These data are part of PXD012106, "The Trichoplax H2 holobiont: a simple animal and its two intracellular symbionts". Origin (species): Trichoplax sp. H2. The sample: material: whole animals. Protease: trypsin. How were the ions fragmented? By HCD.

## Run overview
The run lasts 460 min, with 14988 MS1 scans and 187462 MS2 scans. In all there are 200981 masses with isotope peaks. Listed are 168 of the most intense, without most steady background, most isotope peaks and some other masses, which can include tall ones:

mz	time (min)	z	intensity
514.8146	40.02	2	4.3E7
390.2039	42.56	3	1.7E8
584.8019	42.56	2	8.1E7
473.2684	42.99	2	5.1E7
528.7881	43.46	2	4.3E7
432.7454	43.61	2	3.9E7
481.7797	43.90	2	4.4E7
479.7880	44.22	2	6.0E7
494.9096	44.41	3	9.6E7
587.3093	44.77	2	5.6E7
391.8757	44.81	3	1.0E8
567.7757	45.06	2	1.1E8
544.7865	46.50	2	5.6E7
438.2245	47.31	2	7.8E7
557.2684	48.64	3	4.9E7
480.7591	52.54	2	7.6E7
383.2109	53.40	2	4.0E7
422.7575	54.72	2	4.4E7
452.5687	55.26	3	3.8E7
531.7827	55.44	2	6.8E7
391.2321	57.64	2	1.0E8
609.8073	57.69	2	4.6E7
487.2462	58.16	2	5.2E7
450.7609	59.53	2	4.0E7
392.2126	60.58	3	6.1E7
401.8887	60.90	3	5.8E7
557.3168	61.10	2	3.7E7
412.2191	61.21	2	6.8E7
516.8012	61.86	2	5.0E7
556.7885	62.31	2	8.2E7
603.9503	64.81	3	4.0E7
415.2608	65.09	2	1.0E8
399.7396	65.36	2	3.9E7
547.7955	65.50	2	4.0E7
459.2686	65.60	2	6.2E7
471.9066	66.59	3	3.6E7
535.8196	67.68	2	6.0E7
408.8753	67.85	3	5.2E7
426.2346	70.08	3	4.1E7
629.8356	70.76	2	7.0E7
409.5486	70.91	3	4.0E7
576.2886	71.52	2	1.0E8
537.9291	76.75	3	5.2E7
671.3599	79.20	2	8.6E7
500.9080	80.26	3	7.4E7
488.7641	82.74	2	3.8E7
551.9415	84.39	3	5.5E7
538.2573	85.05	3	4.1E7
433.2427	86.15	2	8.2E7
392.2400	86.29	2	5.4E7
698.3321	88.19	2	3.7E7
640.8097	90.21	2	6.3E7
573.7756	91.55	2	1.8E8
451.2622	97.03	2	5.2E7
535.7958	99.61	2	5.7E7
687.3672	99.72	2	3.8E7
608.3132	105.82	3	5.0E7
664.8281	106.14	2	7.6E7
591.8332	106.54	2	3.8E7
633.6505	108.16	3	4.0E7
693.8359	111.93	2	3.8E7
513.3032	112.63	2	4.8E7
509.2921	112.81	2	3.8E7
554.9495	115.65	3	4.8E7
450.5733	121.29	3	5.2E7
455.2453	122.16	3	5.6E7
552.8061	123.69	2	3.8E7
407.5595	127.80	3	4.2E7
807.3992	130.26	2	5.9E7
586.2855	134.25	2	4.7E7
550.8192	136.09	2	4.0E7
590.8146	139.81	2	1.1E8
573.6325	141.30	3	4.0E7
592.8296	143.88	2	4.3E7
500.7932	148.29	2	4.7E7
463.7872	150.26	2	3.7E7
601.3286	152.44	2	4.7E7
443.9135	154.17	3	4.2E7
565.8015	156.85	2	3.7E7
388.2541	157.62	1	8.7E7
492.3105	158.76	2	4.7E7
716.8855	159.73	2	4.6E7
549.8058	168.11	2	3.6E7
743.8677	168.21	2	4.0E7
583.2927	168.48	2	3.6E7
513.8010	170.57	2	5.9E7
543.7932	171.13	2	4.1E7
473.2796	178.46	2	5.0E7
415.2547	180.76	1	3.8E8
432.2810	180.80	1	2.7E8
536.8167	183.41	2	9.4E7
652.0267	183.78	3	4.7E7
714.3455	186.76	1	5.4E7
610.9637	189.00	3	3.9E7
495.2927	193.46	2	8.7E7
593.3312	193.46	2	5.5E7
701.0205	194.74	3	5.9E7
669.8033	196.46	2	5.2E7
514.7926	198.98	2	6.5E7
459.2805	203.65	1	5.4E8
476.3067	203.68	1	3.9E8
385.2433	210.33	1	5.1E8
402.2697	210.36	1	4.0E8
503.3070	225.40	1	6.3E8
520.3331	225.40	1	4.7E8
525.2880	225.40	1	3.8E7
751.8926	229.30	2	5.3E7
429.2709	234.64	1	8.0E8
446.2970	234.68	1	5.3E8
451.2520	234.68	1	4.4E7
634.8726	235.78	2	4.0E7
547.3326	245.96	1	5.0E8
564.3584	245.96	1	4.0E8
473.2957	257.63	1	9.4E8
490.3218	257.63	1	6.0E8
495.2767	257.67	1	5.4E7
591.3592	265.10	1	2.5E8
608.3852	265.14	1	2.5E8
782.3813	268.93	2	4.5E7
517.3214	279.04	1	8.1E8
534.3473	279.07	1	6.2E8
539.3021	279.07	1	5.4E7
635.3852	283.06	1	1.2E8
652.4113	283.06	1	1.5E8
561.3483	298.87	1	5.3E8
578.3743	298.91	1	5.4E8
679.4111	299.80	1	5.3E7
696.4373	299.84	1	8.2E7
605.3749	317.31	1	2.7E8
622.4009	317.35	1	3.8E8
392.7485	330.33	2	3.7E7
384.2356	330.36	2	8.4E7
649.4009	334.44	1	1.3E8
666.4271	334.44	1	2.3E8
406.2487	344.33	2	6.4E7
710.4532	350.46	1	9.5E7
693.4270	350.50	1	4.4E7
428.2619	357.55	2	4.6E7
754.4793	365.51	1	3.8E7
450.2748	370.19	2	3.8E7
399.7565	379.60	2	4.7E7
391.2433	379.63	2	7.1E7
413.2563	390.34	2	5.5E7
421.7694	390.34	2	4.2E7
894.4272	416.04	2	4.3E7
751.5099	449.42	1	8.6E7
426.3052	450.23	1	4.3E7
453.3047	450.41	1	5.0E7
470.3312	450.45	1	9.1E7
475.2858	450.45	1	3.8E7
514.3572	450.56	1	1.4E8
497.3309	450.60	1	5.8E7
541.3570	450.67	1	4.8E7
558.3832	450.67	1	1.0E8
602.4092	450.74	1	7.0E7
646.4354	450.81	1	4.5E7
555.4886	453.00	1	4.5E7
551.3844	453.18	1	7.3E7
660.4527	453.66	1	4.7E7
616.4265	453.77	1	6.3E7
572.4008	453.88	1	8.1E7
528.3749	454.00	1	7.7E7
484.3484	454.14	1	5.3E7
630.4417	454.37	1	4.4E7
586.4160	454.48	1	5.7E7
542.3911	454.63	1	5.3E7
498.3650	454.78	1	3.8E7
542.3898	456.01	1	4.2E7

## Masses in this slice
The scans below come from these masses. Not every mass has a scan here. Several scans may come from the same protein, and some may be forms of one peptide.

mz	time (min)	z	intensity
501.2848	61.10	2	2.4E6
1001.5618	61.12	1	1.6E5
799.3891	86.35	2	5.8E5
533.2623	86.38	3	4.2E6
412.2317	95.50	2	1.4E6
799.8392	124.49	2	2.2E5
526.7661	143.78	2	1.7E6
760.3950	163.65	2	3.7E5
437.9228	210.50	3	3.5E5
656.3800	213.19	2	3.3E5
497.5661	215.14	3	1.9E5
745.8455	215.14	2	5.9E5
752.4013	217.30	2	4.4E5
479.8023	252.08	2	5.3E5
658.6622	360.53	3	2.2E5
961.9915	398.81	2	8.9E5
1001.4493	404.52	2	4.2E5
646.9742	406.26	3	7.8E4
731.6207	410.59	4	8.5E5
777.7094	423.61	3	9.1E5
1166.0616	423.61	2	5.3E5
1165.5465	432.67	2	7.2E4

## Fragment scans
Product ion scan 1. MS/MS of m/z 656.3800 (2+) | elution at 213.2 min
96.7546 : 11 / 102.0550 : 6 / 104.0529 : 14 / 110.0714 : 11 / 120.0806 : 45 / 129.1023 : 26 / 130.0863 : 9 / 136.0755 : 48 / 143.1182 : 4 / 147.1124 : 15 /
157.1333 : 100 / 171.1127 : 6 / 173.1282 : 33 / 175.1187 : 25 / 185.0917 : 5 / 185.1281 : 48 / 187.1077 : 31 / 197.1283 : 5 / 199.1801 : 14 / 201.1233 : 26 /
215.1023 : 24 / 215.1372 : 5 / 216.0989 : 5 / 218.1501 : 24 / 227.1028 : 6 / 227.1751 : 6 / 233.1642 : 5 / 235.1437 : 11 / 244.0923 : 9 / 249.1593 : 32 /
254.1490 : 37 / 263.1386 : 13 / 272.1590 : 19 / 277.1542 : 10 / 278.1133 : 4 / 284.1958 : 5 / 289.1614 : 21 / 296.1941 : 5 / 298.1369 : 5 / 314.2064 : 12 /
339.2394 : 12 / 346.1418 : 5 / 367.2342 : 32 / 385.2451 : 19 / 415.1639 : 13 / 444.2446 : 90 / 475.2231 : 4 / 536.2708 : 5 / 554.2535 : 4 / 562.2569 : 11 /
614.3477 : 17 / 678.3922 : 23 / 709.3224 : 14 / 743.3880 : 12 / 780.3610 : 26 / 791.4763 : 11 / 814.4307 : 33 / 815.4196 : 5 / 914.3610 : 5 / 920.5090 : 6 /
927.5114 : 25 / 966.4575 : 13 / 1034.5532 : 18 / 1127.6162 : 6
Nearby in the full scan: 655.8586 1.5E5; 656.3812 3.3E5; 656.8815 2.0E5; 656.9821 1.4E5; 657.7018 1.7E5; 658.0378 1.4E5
Call: AISIIAEGIPEAK (99%)
Peak assignments: 147.1124 is y1 | 218.1501 is y2 | 444.2446 is y4 | 614.3477 is y6 | 743.3880 is y7 | 814.4307 is y8 | 927.5114 is y9 | 1127.6162 is y11 | 185.1281 is b2 | 272.1590 is b3 | 385.2451 is b4 | 129.1023 is y1-H2O | 130.0863 is y1-NH3 | 201.1233 is y2-NH3 | 254.1490 is b3-H2O | 367.2342 is b4-H2O | 157.1333 is a2 | 143.1182 is int(GI-CO) | 171.1127 is int(GI) | 199.1801 is int(II-CO) | 227.1028 is int(PE) | 227.1751 is int(II) | 296.1941 is int(ISI-H2O) | 298.1369 is int(PEA) | 314.2064 is int(ISI) | 102.0550 is immonium E

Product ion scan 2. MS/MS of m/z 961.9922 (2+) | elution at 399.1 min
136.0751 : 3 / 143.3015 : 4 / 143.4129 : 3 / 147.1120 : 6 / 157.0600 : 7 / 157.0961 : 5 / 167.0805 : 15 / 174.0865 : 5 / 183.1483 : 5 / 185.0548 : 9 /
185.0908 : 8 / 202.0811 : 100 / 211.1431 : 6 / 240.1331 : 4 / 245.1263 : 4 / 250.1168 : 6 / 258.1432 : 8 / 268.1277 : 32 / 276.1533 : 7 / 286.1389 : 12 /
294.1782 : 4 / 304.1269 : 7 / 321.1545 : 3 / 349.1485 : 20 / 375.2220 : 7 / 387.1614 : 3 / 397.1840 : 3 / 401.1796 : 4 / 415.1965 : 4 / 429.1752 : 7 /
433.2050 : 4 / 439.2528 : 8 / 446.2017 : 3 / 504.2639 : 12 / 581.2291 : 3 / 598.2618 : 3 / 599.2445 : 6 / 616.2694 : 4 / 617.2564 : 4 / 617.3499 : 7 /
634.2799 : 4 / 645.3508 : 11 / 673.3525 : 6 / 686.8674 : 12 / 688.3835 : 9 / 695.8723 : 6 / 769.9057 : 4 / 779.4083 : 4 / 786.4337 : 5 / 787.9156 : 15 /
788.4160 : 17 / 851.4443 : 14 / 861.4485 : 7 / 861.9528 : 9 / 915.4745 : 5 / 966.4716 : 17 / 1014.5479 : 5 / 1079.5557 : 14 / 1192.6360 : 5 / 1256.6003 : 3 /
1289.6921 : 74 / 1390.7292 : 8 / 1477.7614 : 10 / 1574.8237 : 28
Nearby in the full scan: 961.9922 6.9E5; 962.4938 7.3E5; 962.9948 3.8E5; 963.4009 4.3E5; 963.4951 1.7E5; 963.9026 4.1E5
Call: SNFPSTPLLDYAIEVEK (99%)
Peak assignments: 147.1120 is y1 | 276.1533 is y2 | 375.2220 is y3 | 504.2639 is y4 | 617.3499 is y5 | 688.3835 is y6 | 851.4443 is y7 | 966.4716 is y8 | 1079.5557 is y9 | 1192.6360 is y10 | 1289.6921 is y11 | 645.3508 is y11++ | 1390.7292 is y12 | 695.8723 is y12++ | 1477.7614 is y13 | 1574.8237 is y14 | 787.9156 is y14++ | 861.4485 is y15++ | 202.0811 is b2 | 349.1485 is b3 | 446.2017 is b4 | 634.2799 is b6 | 258.1432 is y2-H2O | 686.8674 is y12-H2O++ | 779.4083 is y14-NH3++ | 185.0548 is b2-NH3 | 429.1752 is b4-NH3 | 616.2694 is b6-H2O | 617.2564 is b6-NH3 | 174.0865 is a2 | 321.1545 is a3 | 157.0961 is int(PS-CO) | 167.0805 is int(PS-H2O) | 183.1483 is int(PL-CO) | 185.0908 is int(PS) | 211.1431 is int(PL) | 245.1263 is int(FP) | 268.1277 is int(PST-H2O) | 286.1389 is int(PST) | 433.2050 is int(FPST) | 439.2528 is int(PLLD) | 673.3525 is int(PLLDYA) | 136.0751 is immonium Y | 788.4160 is y14++ isotope | 861.9528 is y15++ isotope

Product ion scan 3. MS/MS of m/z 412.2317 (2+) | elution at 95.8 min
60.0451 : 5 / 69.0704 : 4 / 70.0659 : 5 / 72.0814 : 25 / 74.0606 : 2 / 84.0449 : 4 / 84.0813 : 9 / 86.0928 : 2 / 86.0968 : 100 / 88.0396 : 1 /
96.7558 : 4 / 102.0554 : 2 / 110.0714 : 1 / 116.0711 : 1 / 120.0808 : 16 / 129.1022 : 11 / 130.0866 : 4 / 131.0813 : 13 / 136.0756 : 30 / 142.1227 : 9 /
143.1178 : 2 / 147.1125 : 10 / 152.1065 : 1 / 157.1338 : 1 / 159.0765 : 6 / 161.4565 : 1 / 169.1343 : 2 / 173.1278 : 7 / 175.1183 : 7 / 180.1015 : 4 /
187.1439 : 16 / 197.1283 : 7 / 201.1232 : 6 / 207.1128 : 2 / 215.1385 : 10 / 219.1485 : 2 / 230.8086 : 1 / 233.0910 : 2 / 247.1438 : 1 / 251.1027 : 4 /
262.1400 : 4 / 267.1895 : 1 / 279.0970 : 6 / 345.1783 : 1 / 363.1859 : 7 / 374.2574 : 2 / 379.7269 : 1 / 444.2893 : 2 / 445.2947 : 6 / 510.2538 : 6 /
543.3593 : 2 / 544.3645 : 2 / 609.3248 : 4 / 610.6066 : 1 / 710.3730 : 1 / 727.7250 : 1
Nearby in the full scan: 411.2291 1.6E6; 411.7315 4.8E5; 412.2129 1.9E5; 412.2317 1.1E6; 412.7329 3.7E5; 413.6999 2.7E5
Call: ITVFTDK (99%)
Peak assignments: 147.1125 is y1 | 262.1400 is y2 | 363.1859 is y3 | 510.2538 is y4 | 609.3248 is y5 | 710.3730 is y6 | 215.1385 is b2 | 129.1022 is y1-H2O | 130.0866 is y1-NH3 | 345.1783 is y3-H2O | 197.1283 is b2-H2O | 187.1439 is a2 | 173.1278 is int(TV-CO) | 201.1232 is int(TV) | 219.1485 is int(VF-CO) | 247.1438 is int(VF) | 72.0814 is immonium V | 74.0606 is immonium T | 84.0813 is immonium K-NH3 | 86.0968 is immonium L/I | 88.0396 is immonium D | 120.0808 is immonium F

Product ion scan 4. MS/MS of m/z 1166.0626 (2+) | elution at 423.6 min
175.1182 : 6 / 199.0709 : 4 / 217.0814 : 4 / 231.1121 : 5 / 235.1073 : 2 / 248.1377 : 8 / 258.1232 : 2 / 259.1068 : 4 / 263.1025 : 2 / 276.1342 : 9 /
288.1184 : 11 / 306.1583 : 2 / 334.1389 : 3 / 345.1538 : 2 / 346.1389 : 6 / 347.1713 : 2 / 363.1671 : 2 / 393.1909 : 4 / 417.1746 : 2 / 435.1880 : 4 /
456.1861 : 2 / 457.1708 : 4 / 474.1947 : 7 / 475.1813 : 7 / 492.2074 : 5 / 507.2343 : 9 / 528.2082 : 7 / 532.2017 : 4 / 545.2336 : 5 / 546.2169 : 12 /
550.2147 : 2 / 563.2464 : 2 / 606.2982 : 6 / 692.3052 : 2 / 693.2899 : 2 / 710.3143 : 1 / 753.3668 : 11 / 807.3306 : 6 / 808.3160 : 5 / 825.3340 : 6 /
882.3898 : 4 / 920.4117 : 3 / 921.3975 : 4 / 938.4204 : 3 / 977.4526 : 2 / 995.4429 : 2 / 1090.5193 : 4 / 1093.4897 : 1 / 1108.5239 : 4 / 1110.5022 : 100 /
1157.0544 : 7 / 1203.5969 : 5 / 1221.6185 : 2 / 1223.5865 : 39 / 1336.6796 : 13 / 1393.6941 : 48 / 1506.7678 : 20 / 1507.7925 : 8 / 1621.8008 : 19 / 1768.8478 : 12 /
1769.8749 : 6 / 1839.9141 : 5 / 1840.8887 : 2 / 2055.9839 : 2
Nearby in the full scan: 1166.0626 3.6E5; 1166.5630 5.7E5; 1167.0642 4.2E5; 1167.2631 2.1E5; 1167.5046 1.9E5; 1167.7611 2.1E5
Call: QFSEAFDLGLLPMEFVNSMR (99%)
Peak assignments: 175.1182 is y1 | 306.1583 is y2 | 393.1909 is y3 | 507.2343 is y4 | 606.2982 is y5 | 753.3668 is y6 | 1110.5022 is y9 | 1223.5865 is y10 | 1336.6796 is y11 | 1393.6941 is y12 | 1506.7678 is y13 | 1621.8008 is y14 | 1768.8478 is y15 | 1839.9141 is y16 | 2055.9839 is y18 | 276.1342 is b2 | 363.1671 is b3 | 492.2074 is b4 | 563.2464 is b5 | 710.3143 is b6 | 825.3340 is b7 | 938.4204 is b8 | 995.4429 is b9 | 1108.5239 is b10 | 1221.6185 is b11 | 1093.4897 is y9-NH3 | 258.1232 is b2-H2O | 259.1068 is b2-NH3 | 345.1538 is b3-H2O | 346.1389 is b3-NH3 | 474.1947 is b4-H2O | 475.1813 is b4-NH3 | 545.2336 is b5-H2O | 546.2169 is b5-NH3 | 692.3052 is b6-H2O | 693.2899 is b6-NH3 | 807.3306 is b7-H2O | 808.3160 is b7-NH3 | 920.4117 is b8-H2O | 921.3975 is b8-NH3 | 1090.5193 is b10-H2O | 1203.5969 is b11-H2O | 248.1377 is a2 | 1157.0544 is parent-H2O++ | 199.0709 is int(SE-H2O) | 217.0814 is int(SE) | 235.1073 is int(FS) | 263.1025 is int(FD) | 288.1184 is int(SEA) | 334.1389 is int(AFD) | 435.1880 is int(FSEA)

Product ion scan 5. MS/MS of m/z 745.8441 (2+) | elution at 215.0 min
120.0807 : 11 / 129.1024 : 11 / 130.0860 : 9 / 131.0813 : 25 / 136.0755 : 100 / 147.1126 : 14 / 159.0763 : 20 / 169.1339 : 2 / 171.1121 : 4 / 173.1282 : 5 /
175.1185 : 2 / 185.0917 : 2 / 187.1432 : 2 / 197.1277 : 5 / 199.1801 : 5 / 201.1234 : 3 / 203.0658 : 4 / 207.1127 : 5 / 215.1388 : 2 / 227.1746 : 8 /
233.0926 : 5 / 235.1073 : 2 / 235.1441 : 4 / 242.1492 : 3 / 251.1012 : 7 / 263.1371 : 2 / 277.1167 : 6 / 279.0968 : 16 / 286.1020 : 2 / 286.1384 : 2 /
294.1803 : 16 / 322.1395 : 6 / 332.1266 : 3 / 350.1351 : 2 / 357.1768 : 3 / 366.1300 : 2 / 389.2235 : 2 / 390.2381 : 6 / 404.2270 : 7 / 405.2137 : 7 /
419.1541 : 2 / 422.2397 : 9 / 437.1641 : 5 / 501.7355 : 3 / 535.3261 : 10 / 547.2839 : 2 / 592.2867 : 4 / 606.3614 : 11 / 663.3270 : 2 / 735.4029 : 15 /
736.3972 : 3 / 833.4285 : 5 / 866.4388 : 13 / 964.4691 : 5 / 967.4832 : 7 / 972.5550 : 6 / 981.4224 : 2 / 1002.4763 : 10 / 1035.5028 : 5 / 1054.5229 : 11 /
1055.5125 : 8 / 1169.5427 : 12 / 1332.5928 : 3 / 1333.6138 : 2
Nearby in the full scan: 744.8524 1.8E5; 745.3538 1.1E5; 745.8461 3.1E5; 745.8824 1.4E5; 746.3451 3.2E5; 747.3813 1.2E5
Call: SAYDSTMEALQFK (99%)
Peak assignments: 147.1126 is y1 | 294.1803 is y2 | 422.2397 is y3 | 535.3261 is y4 | 606.3614 is y5 | 735.4029 is y6 | 866.4388 is y7 | 967.4832 is y8 | 1054.5229 is y9 | 1169.5427 is y10 | 159.0763 is b2 | 322.1395 is b3 | 437.1641 is b4 | 129.1024 is y1-H2O | 130.0860 is y1-NH3 | 404.2270 is y3-H2O | 405.2137 is y3-NH3 | 419.1541 is b4-H2O | 131.0813 is a2 | 203.0658 is int(DS) | 207.1127 is int(AY-CO) | 235.1073 is int(AY) | 242.1492 is int(LQ) | 251.1012 is int(YD-CO) | 279.0968 is int(YD) | 332.1266 is int(MEA) | 350.1351 is int(AYD) | 366.1300 is int(YDS) | 120.0807 is immonium F | 136.0755 is immonium Y

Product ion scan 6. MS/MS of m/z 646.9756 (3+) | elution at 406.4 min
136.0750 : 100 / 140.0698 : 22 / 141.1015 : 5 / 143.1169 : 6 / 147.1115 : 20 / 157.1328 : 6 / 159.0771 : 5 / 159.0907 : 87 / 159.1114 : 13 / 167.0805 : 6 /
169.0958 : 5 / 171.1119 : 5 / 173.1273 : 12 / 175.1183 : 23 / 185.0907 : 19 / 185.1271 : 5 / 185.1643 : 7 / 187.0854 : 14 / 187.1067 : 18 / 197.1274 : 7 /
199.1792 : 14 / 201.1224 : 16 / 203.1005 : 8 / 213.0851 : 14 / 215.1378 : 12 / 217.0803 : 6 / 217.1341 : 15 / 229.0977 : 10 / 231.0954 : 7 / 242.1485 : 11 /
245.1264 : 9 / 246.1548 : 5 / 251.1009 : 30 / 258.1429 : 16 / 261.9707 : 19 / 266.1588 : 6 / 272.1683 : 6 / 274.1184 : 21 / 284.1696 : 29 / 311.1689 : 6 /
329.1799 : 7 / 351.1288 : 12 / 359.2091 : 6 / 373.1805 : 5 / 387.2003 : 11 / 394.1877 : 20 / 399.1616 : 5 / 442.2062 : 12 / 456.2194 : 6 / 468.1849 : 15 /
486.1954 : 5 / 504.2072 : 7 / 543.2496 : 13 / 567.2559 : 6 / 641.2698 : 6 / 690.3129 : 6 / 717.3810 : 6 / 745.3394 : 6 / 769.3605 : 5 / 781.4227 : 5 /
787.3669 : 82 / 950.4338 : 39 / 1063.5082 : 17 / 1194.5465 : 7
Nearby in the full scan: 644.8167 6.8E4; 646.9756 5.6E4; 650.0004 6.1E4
Call: ETWSVAAMIYPFSGDHK (99%)
Peak assignments: 147.1115 is y1 | 284.1696 is y2 | 456.2194 is y4 | 543.2496 is y5 | 690.3129 is y6 | 787.3669 is y7 | 394.1877 is y7++ | 950.4338 is y8 | 1063.5082 is y9 | 1194.5465 is y10 | 231.0954 is b2 | 504.2072 is b4 | 745.3394 is b7 | 266.1588 is y2-H2O | 769.3605 is y7-H2O | 213.0851 is b2-H2O | 399.1616 is b3-H2O | 486.1954 is b4-H2O | 203.1005 is a2 | 143.1169 is int(VA-CO) | 159.1114 is int(SV-CO) | 169.0958 is int(SV-H2O) | 171.1119 is int(VA) | 187.1067 is int(SV) | 242.1485 is int(VAA) | 245.1264 is int(PF) | 258.1429 is int(SVA) | 274.1184 is int(WS) | 329.1799 is int(SVAA) | 387.2003 is int(AAMI) | 136.0750 is immonium Y | 159.0907 is immonium W

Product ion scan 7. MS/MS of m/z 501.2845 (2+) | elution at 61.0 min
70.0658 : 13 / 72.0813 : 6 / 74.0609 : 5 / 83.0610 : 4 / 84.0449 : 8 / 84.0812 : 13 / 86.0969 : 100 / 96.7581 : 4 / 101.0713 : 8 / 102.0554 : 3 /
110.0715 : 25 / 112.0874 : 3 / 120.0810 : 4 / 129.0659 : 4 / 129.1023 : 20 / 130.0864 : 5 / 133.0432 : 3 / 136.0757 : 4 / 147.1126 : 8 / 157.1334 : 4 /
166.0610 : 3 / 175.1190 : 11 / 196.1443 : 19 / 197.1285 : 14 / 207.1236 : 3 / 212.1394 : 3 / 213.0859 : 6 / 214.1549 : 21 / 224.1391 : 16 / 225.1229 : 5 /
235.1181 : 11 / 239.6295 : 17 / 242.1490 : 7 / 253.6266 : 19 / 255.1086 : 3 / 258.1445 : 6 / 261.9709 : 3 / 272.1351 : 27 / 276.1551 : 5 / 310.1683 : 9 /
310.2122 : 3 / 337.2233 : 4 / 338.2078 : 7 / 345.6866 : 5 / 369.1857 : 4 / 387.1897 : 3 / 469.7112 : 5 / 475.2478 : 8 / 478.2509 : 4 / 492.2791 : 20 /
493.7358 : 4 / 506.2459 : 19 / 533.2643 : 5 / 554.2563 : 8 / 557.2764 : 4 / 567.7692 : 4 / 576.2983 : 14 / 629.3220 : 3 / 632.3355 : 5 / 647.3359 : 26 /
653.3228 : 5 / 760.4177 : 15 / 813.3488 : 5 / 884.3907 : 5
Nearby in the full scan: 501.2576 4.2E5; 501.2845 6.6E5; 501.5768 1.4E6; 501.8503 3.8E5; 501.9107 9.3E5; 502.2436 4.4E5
Call: QLIATAQEK (99%)
Peak assignments: 147.1126 is y1 | 276.1551 is y2 | 475.2478 is y4 | 576.2983 is y5 | 647.3359 is y6 | 760.4177 is y7 | 242.1490 is b2 | 129.1023 is y1-H2O | 130.0864 is y1-NH3 | 258.1445 is y2-H2O | 387.1897 is y3-NH3 | 629.3220 is y6-H2O | 224.1391 is b2-H2O | 225.1229 is b2-NH3 | 337.2233 is b3-H2O | 338.2078 is b3-NH3 | 101.0713 is a1 | 214.1549 is a2 | 492.2791 is parent-H2O++ | 74.0609 is immonium T | 84.0449 is immonium E-H2O | 84.0812 is immonium K-NH3 | 86.0969 is immonium L/I | 102.0554 is immonium E
Likely co-fragmented peptide: RDPHLAC[Carbamidomethyl]VSYER, charge 3, m/z 501.58; its peaks: 175.1190 is y1 | 272.1351 is b2 | 369.1857 is b3 | 506.2459 is b4 | 554.2563 is y4 | 653.3228 is y5 | 884.3907 is y7

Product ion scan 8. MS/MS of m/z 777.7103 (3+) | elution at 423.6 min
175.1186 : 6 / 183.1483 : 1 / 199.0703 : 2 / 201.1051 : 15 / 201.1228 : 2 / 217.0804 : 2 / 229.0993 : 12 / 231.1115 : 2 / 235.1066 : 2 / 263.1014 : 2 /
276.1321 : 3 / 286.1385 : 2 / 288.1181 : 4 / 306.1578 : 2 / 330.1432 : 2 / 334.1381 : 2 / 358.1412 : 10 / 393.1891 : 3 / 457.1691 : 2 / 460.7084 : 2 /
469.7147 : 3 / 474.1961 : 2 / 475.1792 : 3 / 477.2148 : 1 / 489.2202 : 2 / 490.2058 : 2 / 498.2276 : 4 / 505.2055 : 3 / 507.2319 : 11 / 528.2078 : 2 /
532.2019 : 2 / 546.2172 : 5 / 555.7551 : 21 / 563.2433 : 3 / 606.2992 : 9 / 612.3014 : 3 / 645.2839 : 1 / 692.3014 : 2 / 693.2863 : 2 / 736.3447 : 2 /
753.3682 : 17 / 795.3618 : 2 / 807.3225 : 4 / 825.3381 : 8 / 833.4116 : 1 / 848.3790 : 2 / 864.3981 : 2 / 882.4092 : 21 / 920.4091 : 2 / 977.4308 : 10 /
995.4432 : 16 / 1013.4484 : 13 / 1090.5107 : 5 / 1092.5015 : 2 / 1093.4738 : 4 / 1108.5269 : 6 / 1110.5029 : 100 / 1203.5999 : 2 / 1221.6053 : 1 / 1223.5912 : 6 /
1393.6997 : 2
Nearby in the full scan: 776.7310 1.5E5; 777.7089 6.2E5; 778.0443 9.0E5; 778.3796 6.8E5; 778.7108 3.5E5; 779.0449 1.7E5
Same neutral mass as scan 4, in a different charge state and at about the same time. The peaks in common include that scan's y2, y3, y4, y5, y6, y9, y10 and y12.
Call: QFSEAFDLGLLPMEFVNSMR (99%)
Peak assignments: 175.1186 is y1 | 306.1578 is y2 | 393.1891 is y3 | 507.2319 is y4 | 606.2992 is y5 | 753.3682 is y6 | 882.4092 is y7 | 1013.4484 is y8 | 1110.5029 is y9 | 555.7551 is y9++ | 1223.5912 is y10 | 612.3014 is y10++ | 1393.6997 is y12 | 276.1321 is b2 | 563.2433 is b5 | 825.3381 is b7 | 995.4432 is b9 | 1108.5269 is b10 | 1221.6053 is b11 | 489.2202 is y4-H2O | 490.2058 is y4-NH3 | 736.3447 is y6-NH3 | 864.3981 is y7-H2O | 498.2276 is y8-H2O++ | 1092.5015 is y9-H2O | 1093.4738 is y9-NH3 | 474.1961 is b4-H2O | 475.1792 is b4-NH3 | 546.2172 is b5-NH3 | 692.3014 is b6-H2O | 693.2863 is b6-NH3 | 807.3225 is b7-H2O | 920.4091 is b8-H2O | 977.4308 is b9-H2O | 1090.5107 is b10-H2O | 1203.5999 is b11-H2O | 199.0703 is int(SE-H2O) | 201.1051 is int(PM-CO) | 217.0804 is int(SE) | 229.0993 is int(PM) | 235.1066 is int(FS) | 263.1014 is int(FD) | 286.1385 is int(DLG) | 288.1181 is int(SEA) | 334.1381 is int(AFD) | 358.1412 is int(PME) | 505.2055 is int(PMEF)

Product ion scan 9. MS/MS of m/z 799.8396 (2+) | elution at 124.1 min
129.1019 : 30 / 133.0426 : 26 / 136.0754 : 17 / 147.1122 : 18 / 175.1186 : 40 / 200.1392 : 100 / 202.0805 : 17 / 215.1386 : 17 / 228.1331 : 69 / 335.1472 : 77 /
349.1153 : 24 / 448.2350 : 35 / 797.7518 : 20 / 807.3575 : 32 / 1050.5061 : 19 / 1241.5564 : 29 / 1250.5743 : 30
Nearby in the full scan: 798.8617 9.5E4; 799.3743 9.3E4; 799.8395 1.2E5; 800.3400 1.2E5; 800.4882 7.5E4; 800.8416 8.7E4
Call: SGGM[Oxidation]SNELNNMIC[Carbamidomethyl]R (90%)
Peak assignments: 175.1186 is y1 | 335.1472 is y2 | 448.2350 is y3 | 807.3575 is y6 | 1250.5743 is y10 | 202.0805 is b3 | 349.1153 is b4 | 200.1392 is int(LN-CO) | 228.1331 is int(LN) | 133.0426 is immonium C(cam)

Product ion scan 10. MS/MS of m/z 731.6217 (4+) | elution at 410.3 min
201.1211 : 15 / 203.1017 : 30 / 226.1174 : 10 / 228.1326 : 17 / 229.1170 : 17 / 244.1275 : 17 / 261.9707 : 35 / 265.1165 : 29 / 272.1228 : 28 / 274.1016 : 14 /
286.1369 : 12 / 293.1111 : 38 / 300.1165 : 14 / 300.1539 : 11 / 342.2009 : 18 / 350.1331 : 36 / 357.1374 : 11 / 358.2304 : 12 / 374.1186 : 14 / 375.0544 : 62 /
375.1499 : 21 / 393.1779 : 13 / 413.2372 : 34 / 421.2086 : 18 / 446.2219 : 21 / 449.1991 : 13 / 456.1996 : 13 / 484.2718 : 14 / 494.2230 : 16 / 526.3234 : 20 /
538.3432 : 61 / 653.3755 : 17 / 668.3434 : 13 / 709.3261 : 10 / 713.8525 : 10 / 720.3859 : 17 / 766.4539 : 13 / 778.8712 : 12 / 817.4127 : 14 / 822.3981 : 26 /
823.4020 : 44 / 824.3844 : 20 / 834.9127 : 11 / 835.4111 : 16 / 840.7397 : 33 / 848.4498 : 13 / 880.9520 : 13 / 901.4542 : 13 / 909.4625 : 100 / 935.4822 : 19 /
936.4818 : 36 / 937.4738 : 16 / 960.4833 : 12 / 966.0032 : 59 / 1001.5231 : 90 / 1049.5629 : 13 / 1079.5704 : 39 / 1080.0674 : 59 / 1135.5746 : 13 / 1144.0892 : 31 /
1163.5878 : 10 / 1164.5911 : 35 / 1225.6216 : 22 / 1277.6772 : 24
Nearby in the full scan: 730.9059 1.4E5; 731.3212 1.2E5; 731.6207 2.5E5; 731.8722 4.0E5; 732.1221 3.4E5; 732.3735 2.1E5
Call: TTDGVYEGVAIGGDRYPGTTFIDHILR (90%)
Peak assignments: 538.3432 is y4 | 653.3755 is y5 | 766.4539 is y6 | 880.9520 is y15++ | 909.4625 is y16++ | 966.0032 is y17++ | 1001.5231 is y18++ | 1079.5704 is y20++ | 1144.0892 is y21++ | 1225.6216 is y22++ | 817.4127 is y22+++ | 203.1017 is b2 | 375.1499 is b4 | 1135.5746 is y21-NH3++ | 300.1165 is b3-H2O | 357.1374 is b4-H2O | 228.1326 is int(GVA) | 272.1228 is int(DGV) | 274.1016 is int(TDG) | 286.1369 is int(EGV) | 350.1331 is int(YEG) | 449.1991 is int(GVYE) | 1080.0674 is y20++ isotope

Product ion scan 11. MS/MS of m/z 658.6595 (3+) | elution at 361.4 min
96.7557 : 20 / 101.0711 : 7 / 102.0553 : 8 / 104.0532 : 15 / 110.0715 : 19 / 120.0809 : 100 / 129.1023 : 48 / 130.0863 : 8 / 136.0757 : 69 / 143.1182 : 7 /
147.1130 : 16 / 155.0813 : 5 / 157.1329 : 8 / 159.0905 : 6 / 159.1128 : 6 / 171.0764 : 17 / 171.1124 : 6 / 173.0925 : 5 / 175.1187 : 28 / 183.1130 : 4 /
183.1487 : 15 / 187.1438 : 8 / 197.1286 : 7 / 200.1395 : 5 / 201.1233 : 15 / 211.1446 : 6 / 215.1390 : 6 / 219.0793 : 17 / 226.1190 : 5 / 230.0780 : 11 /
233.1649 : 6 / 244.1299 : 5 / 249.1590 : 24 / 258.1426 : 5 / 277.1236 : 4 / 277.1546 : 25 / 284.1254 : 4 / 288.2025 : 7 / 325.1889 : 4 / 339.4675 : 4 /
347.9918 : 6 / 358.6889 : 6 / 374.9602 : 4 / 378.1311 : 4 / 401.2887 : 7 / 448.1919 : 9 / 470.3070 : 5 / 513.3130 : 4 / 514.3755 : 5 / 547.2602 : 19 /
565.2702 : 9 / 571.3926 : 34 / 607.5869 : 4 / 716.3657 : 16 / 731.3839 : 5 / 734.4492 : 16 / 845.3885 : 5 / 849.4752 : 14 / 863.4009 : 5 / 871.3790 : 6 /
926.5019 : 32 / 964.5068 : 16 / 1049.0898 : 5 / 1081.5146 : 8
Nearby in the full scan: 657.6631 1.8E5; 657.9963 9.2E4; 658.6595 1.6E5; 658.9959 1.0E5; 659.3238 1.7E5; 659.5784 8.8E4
Call: EAGAHVPNSFDDYGILIR (99%)
Peak assignments: 175.1187 is y1 | 288.2025 is y2 | 401.2887 is y3 | 514.3755 is y4 | 571.3926 is y5 | 734.4492 is y6 | 849.4752 is y7 | 964.5068 is y8 | 565.2702 is b6 | 863.4009 is b9 | 448.1919 is b5-H2O | 547.2602 is b6-H2O | 845.3885 is b9-H2O | 102.0553 is a1 | 173.0925 is a2 | 143.1182 is int(GI-CO) | 171.1124 is int(GI) | 197.1286 is int(VP) | 378.1311 is int(FDD) | 110.0715 is immonium H | 120.0809 is immonium F | 136.0757 is immonium Y

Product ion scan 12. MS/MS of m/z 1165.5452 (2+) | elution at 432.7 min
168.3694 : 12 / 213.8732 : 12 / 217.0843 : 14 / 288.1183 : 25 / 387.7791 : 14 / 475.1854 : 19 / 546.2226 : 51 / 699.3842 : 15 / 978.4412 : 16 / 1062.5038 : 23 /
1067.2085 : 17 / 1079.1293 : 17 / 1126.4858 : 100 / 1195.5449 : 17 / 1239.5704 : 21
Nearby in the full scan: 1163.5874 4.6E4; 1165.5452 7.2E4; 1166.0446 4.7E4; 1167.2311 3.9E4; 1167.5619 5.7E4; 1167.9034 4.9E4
Call: [Gln->pyro-Glu]-QFSEAFDLGLLPM[Oxidation]EFVNSMR (30%) / [Gln->pyro-Glu]-QFSEAFDLGLLPMEFVNSM[Oxidation]R (25%)
Peak assignments, assuming the first: 1126.4858 is y9 | 1239.5704 is y10 | 475.1854 is b4 | 546.2226 is b5 | 1062.5038 is y9-CH4SO | 288.1183 is int(SEA)

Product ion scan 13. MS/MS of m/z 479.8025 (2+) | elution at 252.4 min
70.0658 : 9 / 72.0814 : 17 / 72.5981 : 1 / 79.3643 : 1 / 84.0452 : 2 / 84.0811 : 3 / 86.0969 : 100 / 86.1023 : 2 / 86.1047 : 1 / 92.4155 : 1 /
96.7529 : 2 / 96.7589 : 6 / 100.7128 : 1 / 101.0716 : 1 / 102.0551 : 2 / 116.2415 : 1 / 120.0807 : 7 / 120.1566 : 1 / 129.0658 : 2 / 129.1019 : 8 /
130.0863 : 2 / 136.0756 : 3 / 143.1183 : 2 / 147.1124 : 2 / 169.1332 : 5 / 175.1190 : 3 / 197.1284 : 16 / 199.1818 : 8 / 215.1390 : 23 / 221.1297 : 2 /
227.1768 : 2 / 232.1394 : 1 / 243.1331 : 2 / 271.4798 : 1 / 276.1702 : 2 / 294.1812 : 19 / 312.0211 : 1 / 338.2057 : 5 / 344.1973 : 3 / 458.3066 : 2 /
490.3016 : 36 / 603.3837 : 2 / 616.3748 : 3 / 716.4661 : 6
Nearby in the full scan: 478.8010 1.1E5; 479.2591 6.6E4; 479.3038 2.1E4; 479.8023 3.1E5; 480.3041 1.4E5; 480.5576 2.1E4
Call: EILIPVFK (80%)
Peak assignments: 147.1124 is y1 | 294.1812 is y2 | 490.3016 is y4 | 603.3837 is y5 | 716.4661 is y6 | 243.1331 is b2 | 129.1019 is y1-H2O | 130.0863 is y1-NH3 | 276.1702 is y2-H2O | 338.2057 is b3-H2O | 102.0551 is a1 | 215.1390 is a2 | 169.1332 is int(PV-CO) | 197.1284 is int(PV) | 199.1818 is int(IL-CO) | 227.1768 is int(IL) | 344.1973 is int(PVF) | 70.0658 is immonium P | 72.0814 is immonium V | 84.0452 is immonium E-H2O | 84.0811 is immonium K-NH3 | 86.0969 is immonium L/I | 120.0807 is immonium F

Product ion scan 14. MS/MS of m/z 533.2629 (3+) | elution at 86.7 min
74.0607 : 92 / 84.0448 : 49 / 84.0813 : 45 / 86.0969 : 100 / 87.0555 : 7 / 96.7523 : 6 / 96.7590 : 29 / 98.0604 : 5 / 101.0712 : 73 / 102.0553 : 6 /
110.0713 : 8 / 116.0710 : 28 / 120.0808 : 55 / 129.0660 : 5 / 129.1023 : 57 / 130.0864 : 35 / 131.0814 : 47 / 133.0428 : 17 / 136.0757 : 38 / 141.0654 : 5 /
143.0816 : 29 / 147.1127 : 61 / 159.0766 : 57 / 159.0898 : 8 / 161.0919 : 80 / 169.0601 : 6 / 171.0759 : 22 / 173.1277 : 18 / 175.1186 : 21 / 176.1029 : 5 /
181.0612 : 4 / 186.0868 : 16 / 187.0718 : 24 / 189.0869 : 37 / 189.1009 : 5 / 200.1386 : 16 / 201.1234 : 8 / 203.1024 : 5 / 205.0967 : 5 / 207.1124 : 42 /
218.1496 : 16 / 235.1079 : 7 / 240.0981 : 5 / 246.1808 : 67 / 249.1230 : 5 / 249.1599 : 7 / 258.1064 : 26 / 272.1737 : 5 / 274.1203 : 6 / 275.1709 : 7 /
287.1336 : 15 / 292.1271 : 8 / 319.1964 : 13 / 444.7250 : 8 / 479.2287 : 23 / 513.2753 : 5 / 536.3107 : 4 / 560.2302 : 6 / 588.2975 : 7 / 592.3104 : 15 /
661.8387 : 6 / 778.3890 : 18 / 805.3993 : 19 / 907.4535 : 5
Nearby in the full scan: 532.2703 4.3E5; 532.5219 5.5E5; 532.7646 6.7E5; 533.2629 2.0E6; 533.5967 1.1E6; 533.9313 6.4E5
Call: TSSFGEALSDNKDVK (90%)
Peak assignments: 147.1127 is y1 | 74.0607 is y1++ | 246.1808 is y2 | 805.3993 is y7 | 588.2975 is y11++ | 661.8387 is y12++ | 189.0869 is b2 | 129.1023 is y1-H2O | 130.0864 is y1-NH3 | 171.0759 is b2-H2O | 258.1064 is b3-H2O | 161.0919 is a2 | 159.0766 is int(GE-CO) | 169.0601 is int(GE-H2O) | 173.1277 is int(LS-CO) | 187.0718 is int(GE) | 201.1234 is int(LS) | 205.0967 is int(FG) | 207.1124 is int(SF-CO) | 235.1079 is int(SF) | 274.1203 is int(SFG-H2O) | 292.1271 is int(SFG) | 84.0448 is immonium E-H2O | 84.0813 is immonium K-NH3 | 86.0969 is immonium L/I | 87.0555 is immonium N | 102.0553 is immonium E | 120.0808 is immonium F

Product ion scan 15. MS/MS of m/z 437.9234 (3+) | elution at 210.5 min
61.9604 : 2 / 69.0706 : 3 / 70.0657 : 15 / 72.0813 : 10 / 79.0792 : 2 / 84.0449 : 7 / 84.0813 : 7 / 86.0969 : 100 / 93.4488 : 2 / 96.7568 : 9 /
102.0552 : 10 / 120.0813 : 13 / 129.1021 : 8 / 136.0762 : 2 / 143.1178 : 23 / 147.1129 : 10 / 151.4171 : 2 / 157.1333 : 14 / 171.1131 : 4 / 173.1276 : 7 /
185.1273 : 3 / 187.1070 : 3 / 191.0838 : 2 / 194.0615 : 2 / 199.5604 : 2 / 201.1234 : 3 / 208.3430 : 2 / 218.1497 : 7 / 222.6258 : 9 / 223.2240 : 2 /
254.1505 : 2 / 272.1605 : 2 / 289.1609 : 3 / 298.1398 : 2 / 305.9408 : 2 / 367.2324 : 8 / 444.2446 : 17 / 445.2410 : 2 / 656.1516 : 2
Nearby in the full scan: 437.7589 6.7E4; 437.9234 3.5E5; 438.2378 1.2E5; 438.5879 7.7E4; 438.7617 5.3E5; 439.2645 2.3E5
The same neutral mass as scan 1, at another charge, but 3 min earlier. Shared peaks include that scan's b2, b3, y1, y2 and y4.
Call: AISIIAEGIPEAK (90%)
Peak assignments: 147.1129 is y1 | 218.1497 is y2 | 444.2446 is y4 | 222.6258 is y4++ | 185.1273 is b2 | 272.1605 is b3 | 129.1021 is y1-H2O | 201.1234 is y2-NH3 | 254.1505 is b3-H2O | 367.2324 is b4-H2O | 157.1333 is a2 | 143.1178 is int(GI-CO) | 171.1131 is int(GI) | 298.1398 is int(PEA) | 70.0657 is immonium P | 84.0449 is immonium E-H2O | 84.0813 is immonium K-NH3 | 86.0969 is immonium L/I | 102.0552 is immonium E

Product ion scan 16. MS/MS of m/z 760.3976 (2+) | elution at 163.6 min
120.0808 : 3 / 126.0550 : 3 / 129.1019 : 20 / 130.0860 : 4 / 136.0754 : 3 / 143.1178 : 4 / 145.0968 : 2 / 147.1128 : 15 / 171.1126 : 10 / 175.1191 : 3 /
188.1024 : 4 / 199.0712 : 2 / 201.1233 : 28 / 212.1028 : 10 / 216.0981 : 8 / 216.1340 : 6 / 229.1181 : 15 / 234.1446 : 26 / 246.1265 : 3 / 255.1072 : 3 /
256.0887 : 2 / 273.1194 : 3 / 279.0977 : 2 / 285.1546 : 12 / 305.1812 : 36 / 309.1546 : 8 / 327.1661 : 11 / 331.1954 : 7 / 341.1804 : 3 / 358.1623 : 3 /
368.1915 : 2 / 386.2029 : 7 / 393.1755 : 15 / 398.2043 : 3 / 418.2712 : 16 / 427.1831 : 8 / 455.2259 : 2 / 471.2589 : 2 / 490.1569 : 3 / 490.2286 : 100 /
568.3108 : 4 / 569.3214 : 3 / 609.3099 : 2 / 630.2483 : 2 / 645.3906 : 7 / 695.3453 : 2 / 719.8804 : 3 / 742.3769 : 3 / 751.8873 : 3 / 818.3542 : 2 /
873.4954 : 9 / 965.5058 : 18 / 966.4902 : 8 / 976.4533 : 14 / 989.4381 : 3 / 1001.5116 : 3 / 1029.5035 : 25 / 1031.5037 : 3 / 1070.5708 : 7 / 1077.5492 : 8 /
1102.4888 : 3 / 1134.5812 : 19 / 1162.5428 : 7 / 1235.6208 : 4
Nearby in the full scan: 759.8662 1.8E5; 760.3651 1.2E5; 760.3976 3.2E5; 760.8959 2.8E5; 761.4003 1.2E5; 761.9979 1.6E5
Call: IGNTGGM[Oxidation]LDNIIASK (90%)
Peak assignments: 147.1128 is y1 | 234.1446 is y2 | 305.1812 is y3 | 418.2712 is y4 | 645.3906 is y6 | 873.4954 is y8 | 1077.5492 is y10 | 1134.5812 is y11 | 1235.6208 is y12 | 171.1126 is b2 | 285.1546 is b3 | 386.2029 is b4 | 989.4381 is b10 | 129.1019 is y1-H2O | 130.0860 is y1-NH3 | 216.1340 is y2-H2O | 609.3099 is y12-H2O++ | 695.3453 is y14-NH3++ | 368.1915 is b4-H2O | 630.2483 is b7-NH3 | 143.1178 is a2 | 751.8873 is parent-NH3++ | 216.0981 is int(TGG) | 255.1072 is int(GNT-H2O) | 273.1194 is int(GNT)

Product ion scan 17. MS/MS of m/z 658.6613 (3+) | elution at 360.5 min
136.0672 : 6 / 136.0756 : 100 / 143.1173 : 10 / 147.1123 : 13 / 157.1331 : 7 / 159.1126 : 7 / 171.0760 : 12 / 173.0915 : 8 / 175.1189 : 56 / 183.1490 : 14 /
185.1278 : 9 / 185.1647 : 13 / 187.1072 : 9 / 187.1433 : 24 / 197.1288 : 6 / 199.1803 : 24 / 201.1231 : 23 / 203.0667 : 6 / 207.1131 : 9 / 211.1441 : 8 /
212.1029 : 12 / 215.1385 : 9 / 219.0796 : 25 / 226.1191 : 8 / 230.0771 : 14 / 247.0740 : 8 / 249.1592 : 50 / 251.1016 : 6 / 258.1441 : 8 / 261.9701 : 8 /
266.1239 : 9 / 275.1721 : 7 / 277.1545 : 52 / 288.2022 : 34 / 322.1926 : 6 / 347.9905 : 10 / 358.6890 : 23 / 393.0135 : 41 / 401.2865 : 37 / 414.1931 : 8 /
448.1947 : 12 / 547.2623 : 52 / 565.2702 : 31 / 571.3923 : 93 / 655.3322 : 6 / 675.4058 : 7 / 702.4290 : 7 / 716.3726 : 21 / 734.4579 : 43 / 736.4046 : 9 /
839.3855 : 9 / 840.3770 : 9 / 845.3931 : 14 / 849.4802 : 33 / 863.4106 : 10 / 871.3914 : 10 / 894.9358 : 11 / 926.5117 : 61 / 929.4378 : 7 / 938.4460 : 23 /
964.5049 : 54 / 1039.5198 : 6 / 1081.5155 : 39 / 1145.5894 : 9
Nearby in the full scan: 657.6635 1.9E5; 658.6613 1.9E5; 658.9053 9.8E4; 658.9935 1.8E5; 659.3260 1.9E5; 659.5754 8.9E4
The same precursor as scan 11. Shared peaks include that scan's b6, y1, y2, y3, y5, y6, y7 and y8.
Call: EAGAHVPNSFDDYGILIR (99%)
Peak assignments: 175.1189 is y1 | 288.2022 is y2 | 401.2865 is y3 | 571.3923 is y5 | 734.4579 is y6 | 849.4802 is y7 | 964.5049 is y8 | 565.2702 is b6 | 448.1947 is b5-H2O | 547.2623 is b6-H2O | 845.3931 is b9-H2O | 173.0915 is a2 | 197.1288 is int(VP) | 212.1029 is int(PN) | 266.1239 is int(GAH) | 136.0756 is immonium Y

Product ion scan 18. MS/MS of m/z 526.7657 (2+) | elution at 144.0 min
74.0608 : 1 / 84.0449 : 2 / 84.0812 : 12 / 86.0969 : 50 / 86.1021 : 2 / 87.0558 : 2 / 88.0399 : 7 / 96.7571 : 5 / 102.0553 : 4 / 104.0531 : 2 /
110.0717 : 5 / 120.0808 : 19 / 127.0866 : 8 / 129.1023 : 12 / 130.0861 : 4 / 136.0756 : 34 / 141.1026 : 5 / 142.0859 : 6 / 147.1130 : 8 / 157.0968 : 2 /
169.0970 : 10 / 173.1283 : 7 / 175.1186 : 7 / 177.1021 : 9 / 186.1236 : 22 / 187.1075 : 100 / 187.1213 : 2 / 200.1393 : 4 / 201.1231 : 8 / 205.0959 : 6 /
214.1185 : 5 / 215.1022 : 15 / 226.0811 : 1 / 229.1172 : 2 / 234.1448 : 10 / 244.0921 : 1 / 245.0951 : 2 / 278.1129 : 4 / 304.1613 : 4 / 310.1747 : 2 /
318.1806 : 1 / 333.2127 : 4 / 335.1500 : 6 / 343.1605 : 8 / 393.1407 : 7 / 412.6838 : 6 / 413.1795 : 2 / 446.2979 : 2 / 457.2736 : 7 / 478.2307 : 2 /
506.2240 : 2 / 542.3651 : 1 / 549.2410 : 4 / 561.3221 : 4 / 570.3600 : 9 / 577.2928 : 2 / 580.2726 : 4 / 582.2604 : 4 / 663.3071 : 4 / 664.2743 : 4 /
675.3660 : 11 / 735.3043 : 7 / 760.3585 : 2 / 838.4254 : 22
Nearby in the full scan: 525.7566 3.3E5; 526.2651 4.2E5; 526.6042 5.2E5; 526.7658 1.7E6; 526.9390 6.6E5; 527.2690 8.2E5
Call: DVYNDLVSK (99%)
Peak assignments: 147.1130 is y1 | 234.1448 is y2 | 333.2127 is y3 | 446.2979 is y4 | 561.3221 is y5 | 675.3660 is y6 | 838.4254 is y7 | 215.1022 is b2 | 129.1023 is y1-H2O | 130.0861 is y1-NH3 | 88.0399 is a1 | 187.1075 is a2 | 201.1231 is int(DL-CO) | 229.1172 is int(DL) | 278.1129 is int(YN) | 343.1605 is int(NDL) | 393.1407 is int(YND) | 506.2240 is int(YNDL) | 84.0812 is immonium K-NH3 | 86.0969 is immonium L/I | 87.0558 is immonium N | 136.0756 is immonium Y
Likely co-fragmented peptide: GFLADVDC[Carbamidomethyl]R, charge 2, m/z 526.75; its peaks: 175.1186 is y1 | 205.0959 is b2 | 318.1806 is b3 | 335.1500 is y2 | 549.2410 is y4 | 664.2743 is y5 | 735.3043 is y6

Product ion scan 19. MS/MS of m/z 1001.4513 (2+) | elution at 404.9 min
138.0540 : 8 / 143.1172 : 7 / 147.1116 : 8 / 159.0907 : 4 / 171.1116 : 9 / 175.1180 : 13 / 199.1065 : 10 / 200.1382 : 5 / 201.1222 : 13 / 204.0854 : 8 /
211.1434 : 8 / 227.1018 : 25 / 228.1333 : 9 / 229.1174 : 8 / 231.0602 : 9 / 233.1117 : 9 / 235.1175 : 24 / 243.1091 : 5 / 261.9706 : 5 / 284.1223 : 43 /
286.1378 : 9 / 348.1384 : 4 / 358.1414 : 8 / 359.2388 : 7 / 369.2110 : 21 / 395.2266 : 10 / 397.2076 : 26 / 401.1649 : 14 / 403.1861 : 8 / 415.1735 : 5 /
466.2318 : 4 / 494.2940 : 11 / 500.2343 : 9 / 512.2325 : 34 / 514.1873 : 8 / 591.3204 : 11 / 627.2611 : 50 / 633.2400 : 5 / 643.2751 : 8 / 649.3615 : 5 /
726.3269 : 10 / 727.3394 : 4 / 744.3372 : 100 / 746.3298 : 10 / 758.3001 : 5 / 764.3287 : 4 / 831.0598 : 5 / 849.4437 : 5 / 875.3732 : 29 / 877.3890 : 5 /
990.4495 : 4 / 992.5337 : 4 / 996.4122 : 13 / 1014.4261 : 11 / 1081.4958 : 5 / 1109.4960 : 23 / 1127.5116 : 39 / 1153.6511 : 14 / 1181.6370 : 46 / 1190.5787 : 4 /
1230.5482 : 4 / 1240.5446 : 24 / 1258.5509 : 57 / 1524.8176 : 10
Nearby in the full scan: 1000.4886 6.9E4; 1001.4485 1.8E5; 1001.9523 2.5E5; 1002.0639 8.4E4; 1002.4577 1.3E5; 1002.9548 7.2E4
Call: HPWDDISYIMPEGLDDV (90%)
Peak assignments: 233.1117 is y2 | 348.1384 is y3 | 744.3372 is y7 | 875.3732 is y8 | 235.1175 is b2 | 764.3287 is b6 | 1014.4261 is b8 | 1127.5116 is b9 | 1258.5509 is b10 | 500.2343 is y5-H2O | 726.3269 is y7-H2O | 403.1861 is b3-H2O | 633.2400 is b5-H2O | 996.4122 is b8-H2O | 1109.4960 is b9-H2O | 1240.5446 is b10-H2O | 1230.5482 is a10 | 143.1172 is int(GL-CO) | 171.1116 is int(GL) | 199.1065 is int(PE-CO) | 201.1222 is int(IS) | 227.1018 is int(PE) | 229.1174 is int(DI) | 231.0602 is int(DD) | 284.1223 is int(PEG) | 286.1378 is int(GLD) | 358.1414 is int(MPE) | 397.2076 is int(PEGL) | 401.1649 is int(GLDD) | 512.2325 is int(PEGLD) | 514.1873 is int(PWDD) | 627.2611 is int(PEGLDD) | 159.0907 is immonium W

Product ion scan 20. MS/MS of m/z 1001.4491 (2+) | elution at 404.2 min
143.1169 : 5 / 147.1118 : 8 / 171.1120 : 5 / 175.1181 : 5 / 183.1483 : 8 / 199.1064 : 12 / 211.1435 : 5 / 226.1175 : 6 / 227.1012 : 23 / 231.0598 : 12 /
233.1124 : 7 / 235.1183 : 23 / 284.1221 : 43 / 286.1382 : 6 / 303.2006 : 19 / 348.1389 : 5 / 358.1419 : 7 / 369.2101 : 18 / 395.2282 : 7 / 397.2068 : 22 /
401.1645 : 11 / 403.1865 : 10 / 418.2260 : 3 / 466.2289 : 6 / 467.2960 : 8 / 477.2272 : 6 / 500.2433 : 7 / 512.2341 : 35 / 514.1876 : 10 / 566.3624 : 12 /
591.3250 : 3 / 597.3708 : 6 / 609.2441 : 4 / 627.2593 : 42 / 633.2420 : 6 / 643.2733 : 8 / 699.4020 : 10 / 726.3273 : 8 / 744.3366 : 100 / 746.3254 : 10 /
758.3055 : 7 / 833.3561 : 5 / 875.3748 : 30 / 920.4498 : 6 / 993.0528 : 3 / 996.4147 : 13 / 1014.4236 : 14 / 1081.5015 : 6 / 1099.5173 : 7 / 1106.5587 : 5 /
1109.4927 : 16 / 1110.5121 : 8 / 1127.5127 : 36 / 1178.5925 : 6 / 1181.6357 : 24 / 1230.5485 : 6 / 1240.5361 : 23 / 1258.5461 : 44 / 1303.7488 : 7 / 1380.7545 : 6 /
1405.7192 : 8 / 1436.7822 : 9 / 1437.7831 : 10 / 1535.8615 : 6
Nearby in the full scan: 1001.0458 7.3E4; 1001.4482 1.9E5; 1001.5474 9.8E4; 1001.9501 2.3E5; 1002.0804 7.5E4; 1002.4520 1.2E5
Same precursor as scan 19. Shared peaks include that scan's b2, b8, b9, b10, y2, y3, y7 and y8.
Call: HPWDDISYIMPEGLDDV (90%)
Peak assignments: 233.1124 is y2 | 348.1389 is y3 | 744.3366 is y7 | 875.3748 is y8 | 235.1183 is b2 | 1014.4236 is b8 | 1127.5127 is b9 | 1258.5461 is b10 | 726.3273 is y7-H2O | 403.1865 is b3-H2O | 633.2420 is b5-H2O | 746.3254 is b6-H2O | 833.3561 is b7-H2O | 996.4147 is b8-H2O | 1109.4927 is b9-H2O | 1240.5361 is b10-H2O | 1099.5173 is a9 | 1230.5485 is a10 | 143.1169 is int(GL-CO) | 171.1120 is int(GL) | 199.1064 is int(PE-CO) | 227.1012 is int(PE) | 231.0598 is int(DD) | 284.1221 is int(PEG) | 286.1382 is int(GLD) | 358.1419 is int(MPE) | 397.2068 is int(PEGL) | 401.1645 is int(GLDD) | 512.2341 is int(PEGLD) | 514.1876 is int(PWDD) | 627.2593 is int(PEGLDD)

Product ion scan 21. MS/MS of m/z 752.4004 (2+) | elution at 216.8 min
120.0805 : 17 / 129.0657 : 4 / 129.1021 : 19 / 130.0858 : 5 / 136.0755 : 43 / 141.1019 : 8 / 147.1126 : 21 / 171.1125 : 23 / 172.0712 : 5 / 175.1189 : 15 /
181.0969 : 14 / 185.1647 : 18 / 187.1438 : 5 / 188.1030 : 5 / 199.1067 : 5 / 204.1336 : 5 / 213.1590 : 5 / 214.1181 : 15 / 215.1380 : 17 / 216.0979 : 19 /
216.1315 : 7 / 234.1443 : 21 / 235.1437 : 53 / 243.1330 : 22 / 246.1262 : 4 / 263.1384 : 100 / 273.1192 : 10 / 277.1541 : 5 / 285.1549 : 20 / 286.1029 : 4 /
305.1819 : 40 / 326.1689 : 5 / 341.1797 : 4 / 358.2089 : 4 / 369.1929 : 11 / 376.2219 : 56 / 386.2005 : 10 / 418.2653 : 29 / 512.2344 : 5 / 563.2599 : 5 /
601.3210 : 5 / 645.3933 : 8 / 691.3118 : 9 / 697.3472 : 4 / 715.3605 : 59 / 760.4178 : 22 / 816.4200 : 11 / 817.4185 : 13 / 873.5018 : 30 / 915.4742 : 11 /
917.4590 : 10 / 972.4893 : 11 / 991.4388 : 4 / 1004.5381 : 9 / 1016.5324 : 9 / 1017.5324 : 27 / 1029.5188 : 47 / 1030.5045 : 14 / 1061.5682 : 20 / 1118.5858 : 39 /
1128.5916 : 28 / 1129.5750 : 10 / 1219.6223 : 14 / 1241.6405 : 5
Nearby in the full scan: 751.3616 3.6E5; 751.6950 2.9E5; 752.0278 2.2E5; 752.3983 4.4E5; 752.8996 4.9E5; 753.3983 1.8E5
Relative to scan 16, this peptide measures about 15.99 Da lighter. Shared peaks include that scan's b3, b4, y1, y2, y3, y4, y6 and y8. Shifted by that mass: that scan's y10 to 1061.5682, y11 to 1118.5858, y12 to 1219.6223.
Call: IGNTGGMLDNIIASK (90%)
Peak assignments: 147.1126 is y1 | 234.1443 is y2 | 305.1819 is y3 | 418.2653 is y4 | 645.3933 is y6 | 760.4178 is y7 | 873.5018 is y8 | 1004.5381 is y9 | 1061.5682 is y10 | 1118.5858 is y11 | 1219.6223 is y12 | 171.1125 is b2 | 285.1549 is b3 | 386.2005 is b4 | 129.1021 is y1-H2O | 130.0858 is y1-NH3 | 216.1315 is y2-H2O | 358.2089 is a4 | 216.0979 is int(TGG) | 273.1192 is int(GNT)

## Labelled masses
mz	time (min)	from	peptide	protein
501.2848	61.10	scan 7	QLIATAQEK	ATP-citrate synthase (B3RQH9)
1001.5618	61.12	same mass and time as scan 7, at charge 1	QLIATAQEK	ATP-citrate synthase (B3RQH9)
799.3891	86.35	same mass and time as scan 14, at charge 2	TSSFGEALSDNKDVK	ATP-citrate synthase (B3RQH9)
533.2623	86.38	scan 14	TSSFGEALSDNKDVK	ATP-citrate synthase (B3RQH9)
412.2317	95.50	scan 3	ITVFTDK	ATP-citrate synthase (B3RQH9)
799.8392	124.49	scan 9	SGGM[Oxidation]SNELNNMIC[Carbamidomethyl]R	ATP-citrate synthase (B3RQH9)
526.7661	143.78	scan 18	DVYNDLVSK	ATP-citrate synthase (B3RQH9)
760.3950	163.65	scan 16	IGNTGGM[Oxidation]LDNIIASK	ATP-citrate synthase (B3RQH9)
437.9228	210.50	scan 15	AISIIAEGIPEAK	ATP-citrate synthase (B3RQH9)
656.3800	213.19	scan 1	AISIIAEGIPEAK	ATP-citrate synthase (B3RQH9)
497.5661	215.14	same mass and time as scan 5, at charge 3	SAYDSTMEALQFK	ATP-citrate synthase (B3RQH9)
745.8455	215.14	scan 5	SAYDSTMEALQFK	ATP-citrate synthase (B3RQH9)
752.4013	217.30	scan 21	IGNTGGMLDNIIASK	ATP-citrate synthase (B3RQH9)
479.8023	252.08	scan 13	EILIPVFK (uncertain)	ATP-citrate synthase (B3RQH9), if the peptide is right
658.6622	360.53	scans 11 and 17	EAGAHVPNSFDDYGILIR	ATP-citrate synthase (B3RQH9)
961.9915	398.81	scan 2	SNFPSTPLLDYAIEVEK	ATP-citrate synthase (B3RQH9)
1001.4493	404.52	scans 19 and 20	HPWDDISYIMPEGLDDV	ATP-citrate synthase (B3RQH9)
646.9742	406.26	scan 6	ETWSVAAMIYPFSGDHK	ATP-citrate synthase (B3RQH9)
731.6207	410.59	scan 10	TTDGVYEGVAIGGDRYPGTTFIDHILR	ATP-citrate synthase (B3RQH9)
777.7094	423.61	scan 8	QFSEAFDLGLLPMEFVNSMR	ATP-citrate synthase (B3RQH9)
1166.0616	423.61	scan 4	QFSEAFDLGLLPMEFVNSMR	ATP-citrate synthase (B3RQH9)
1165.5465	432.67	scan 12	[Gln->pyro-Glu]-QFSEAFDLGLLPM[Oxidation]EFVNSMR (only a guess)	ATP-citrate synthase (B3RQH9), if the peptide is right

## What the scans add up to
- Scans 1, 2, 3, 4, 5, 6, 7, 8, 9, 10, 11, 14, 15, 16, 17, 18, 19, 20 and 21: 14 peptides of ATP-citrate synthase (TRIADDRAFT_22398, B3RQH9, Trichoplax adhaerens). These scans cover residues 453-467, 476-482, 508-524, 563-575, 579-591, 594-602, 622-636, 649-689, 767-793, 931-950, 982-998 and 1072-1088 of its 1088 residues. Scans 12 and 13 may belong here too.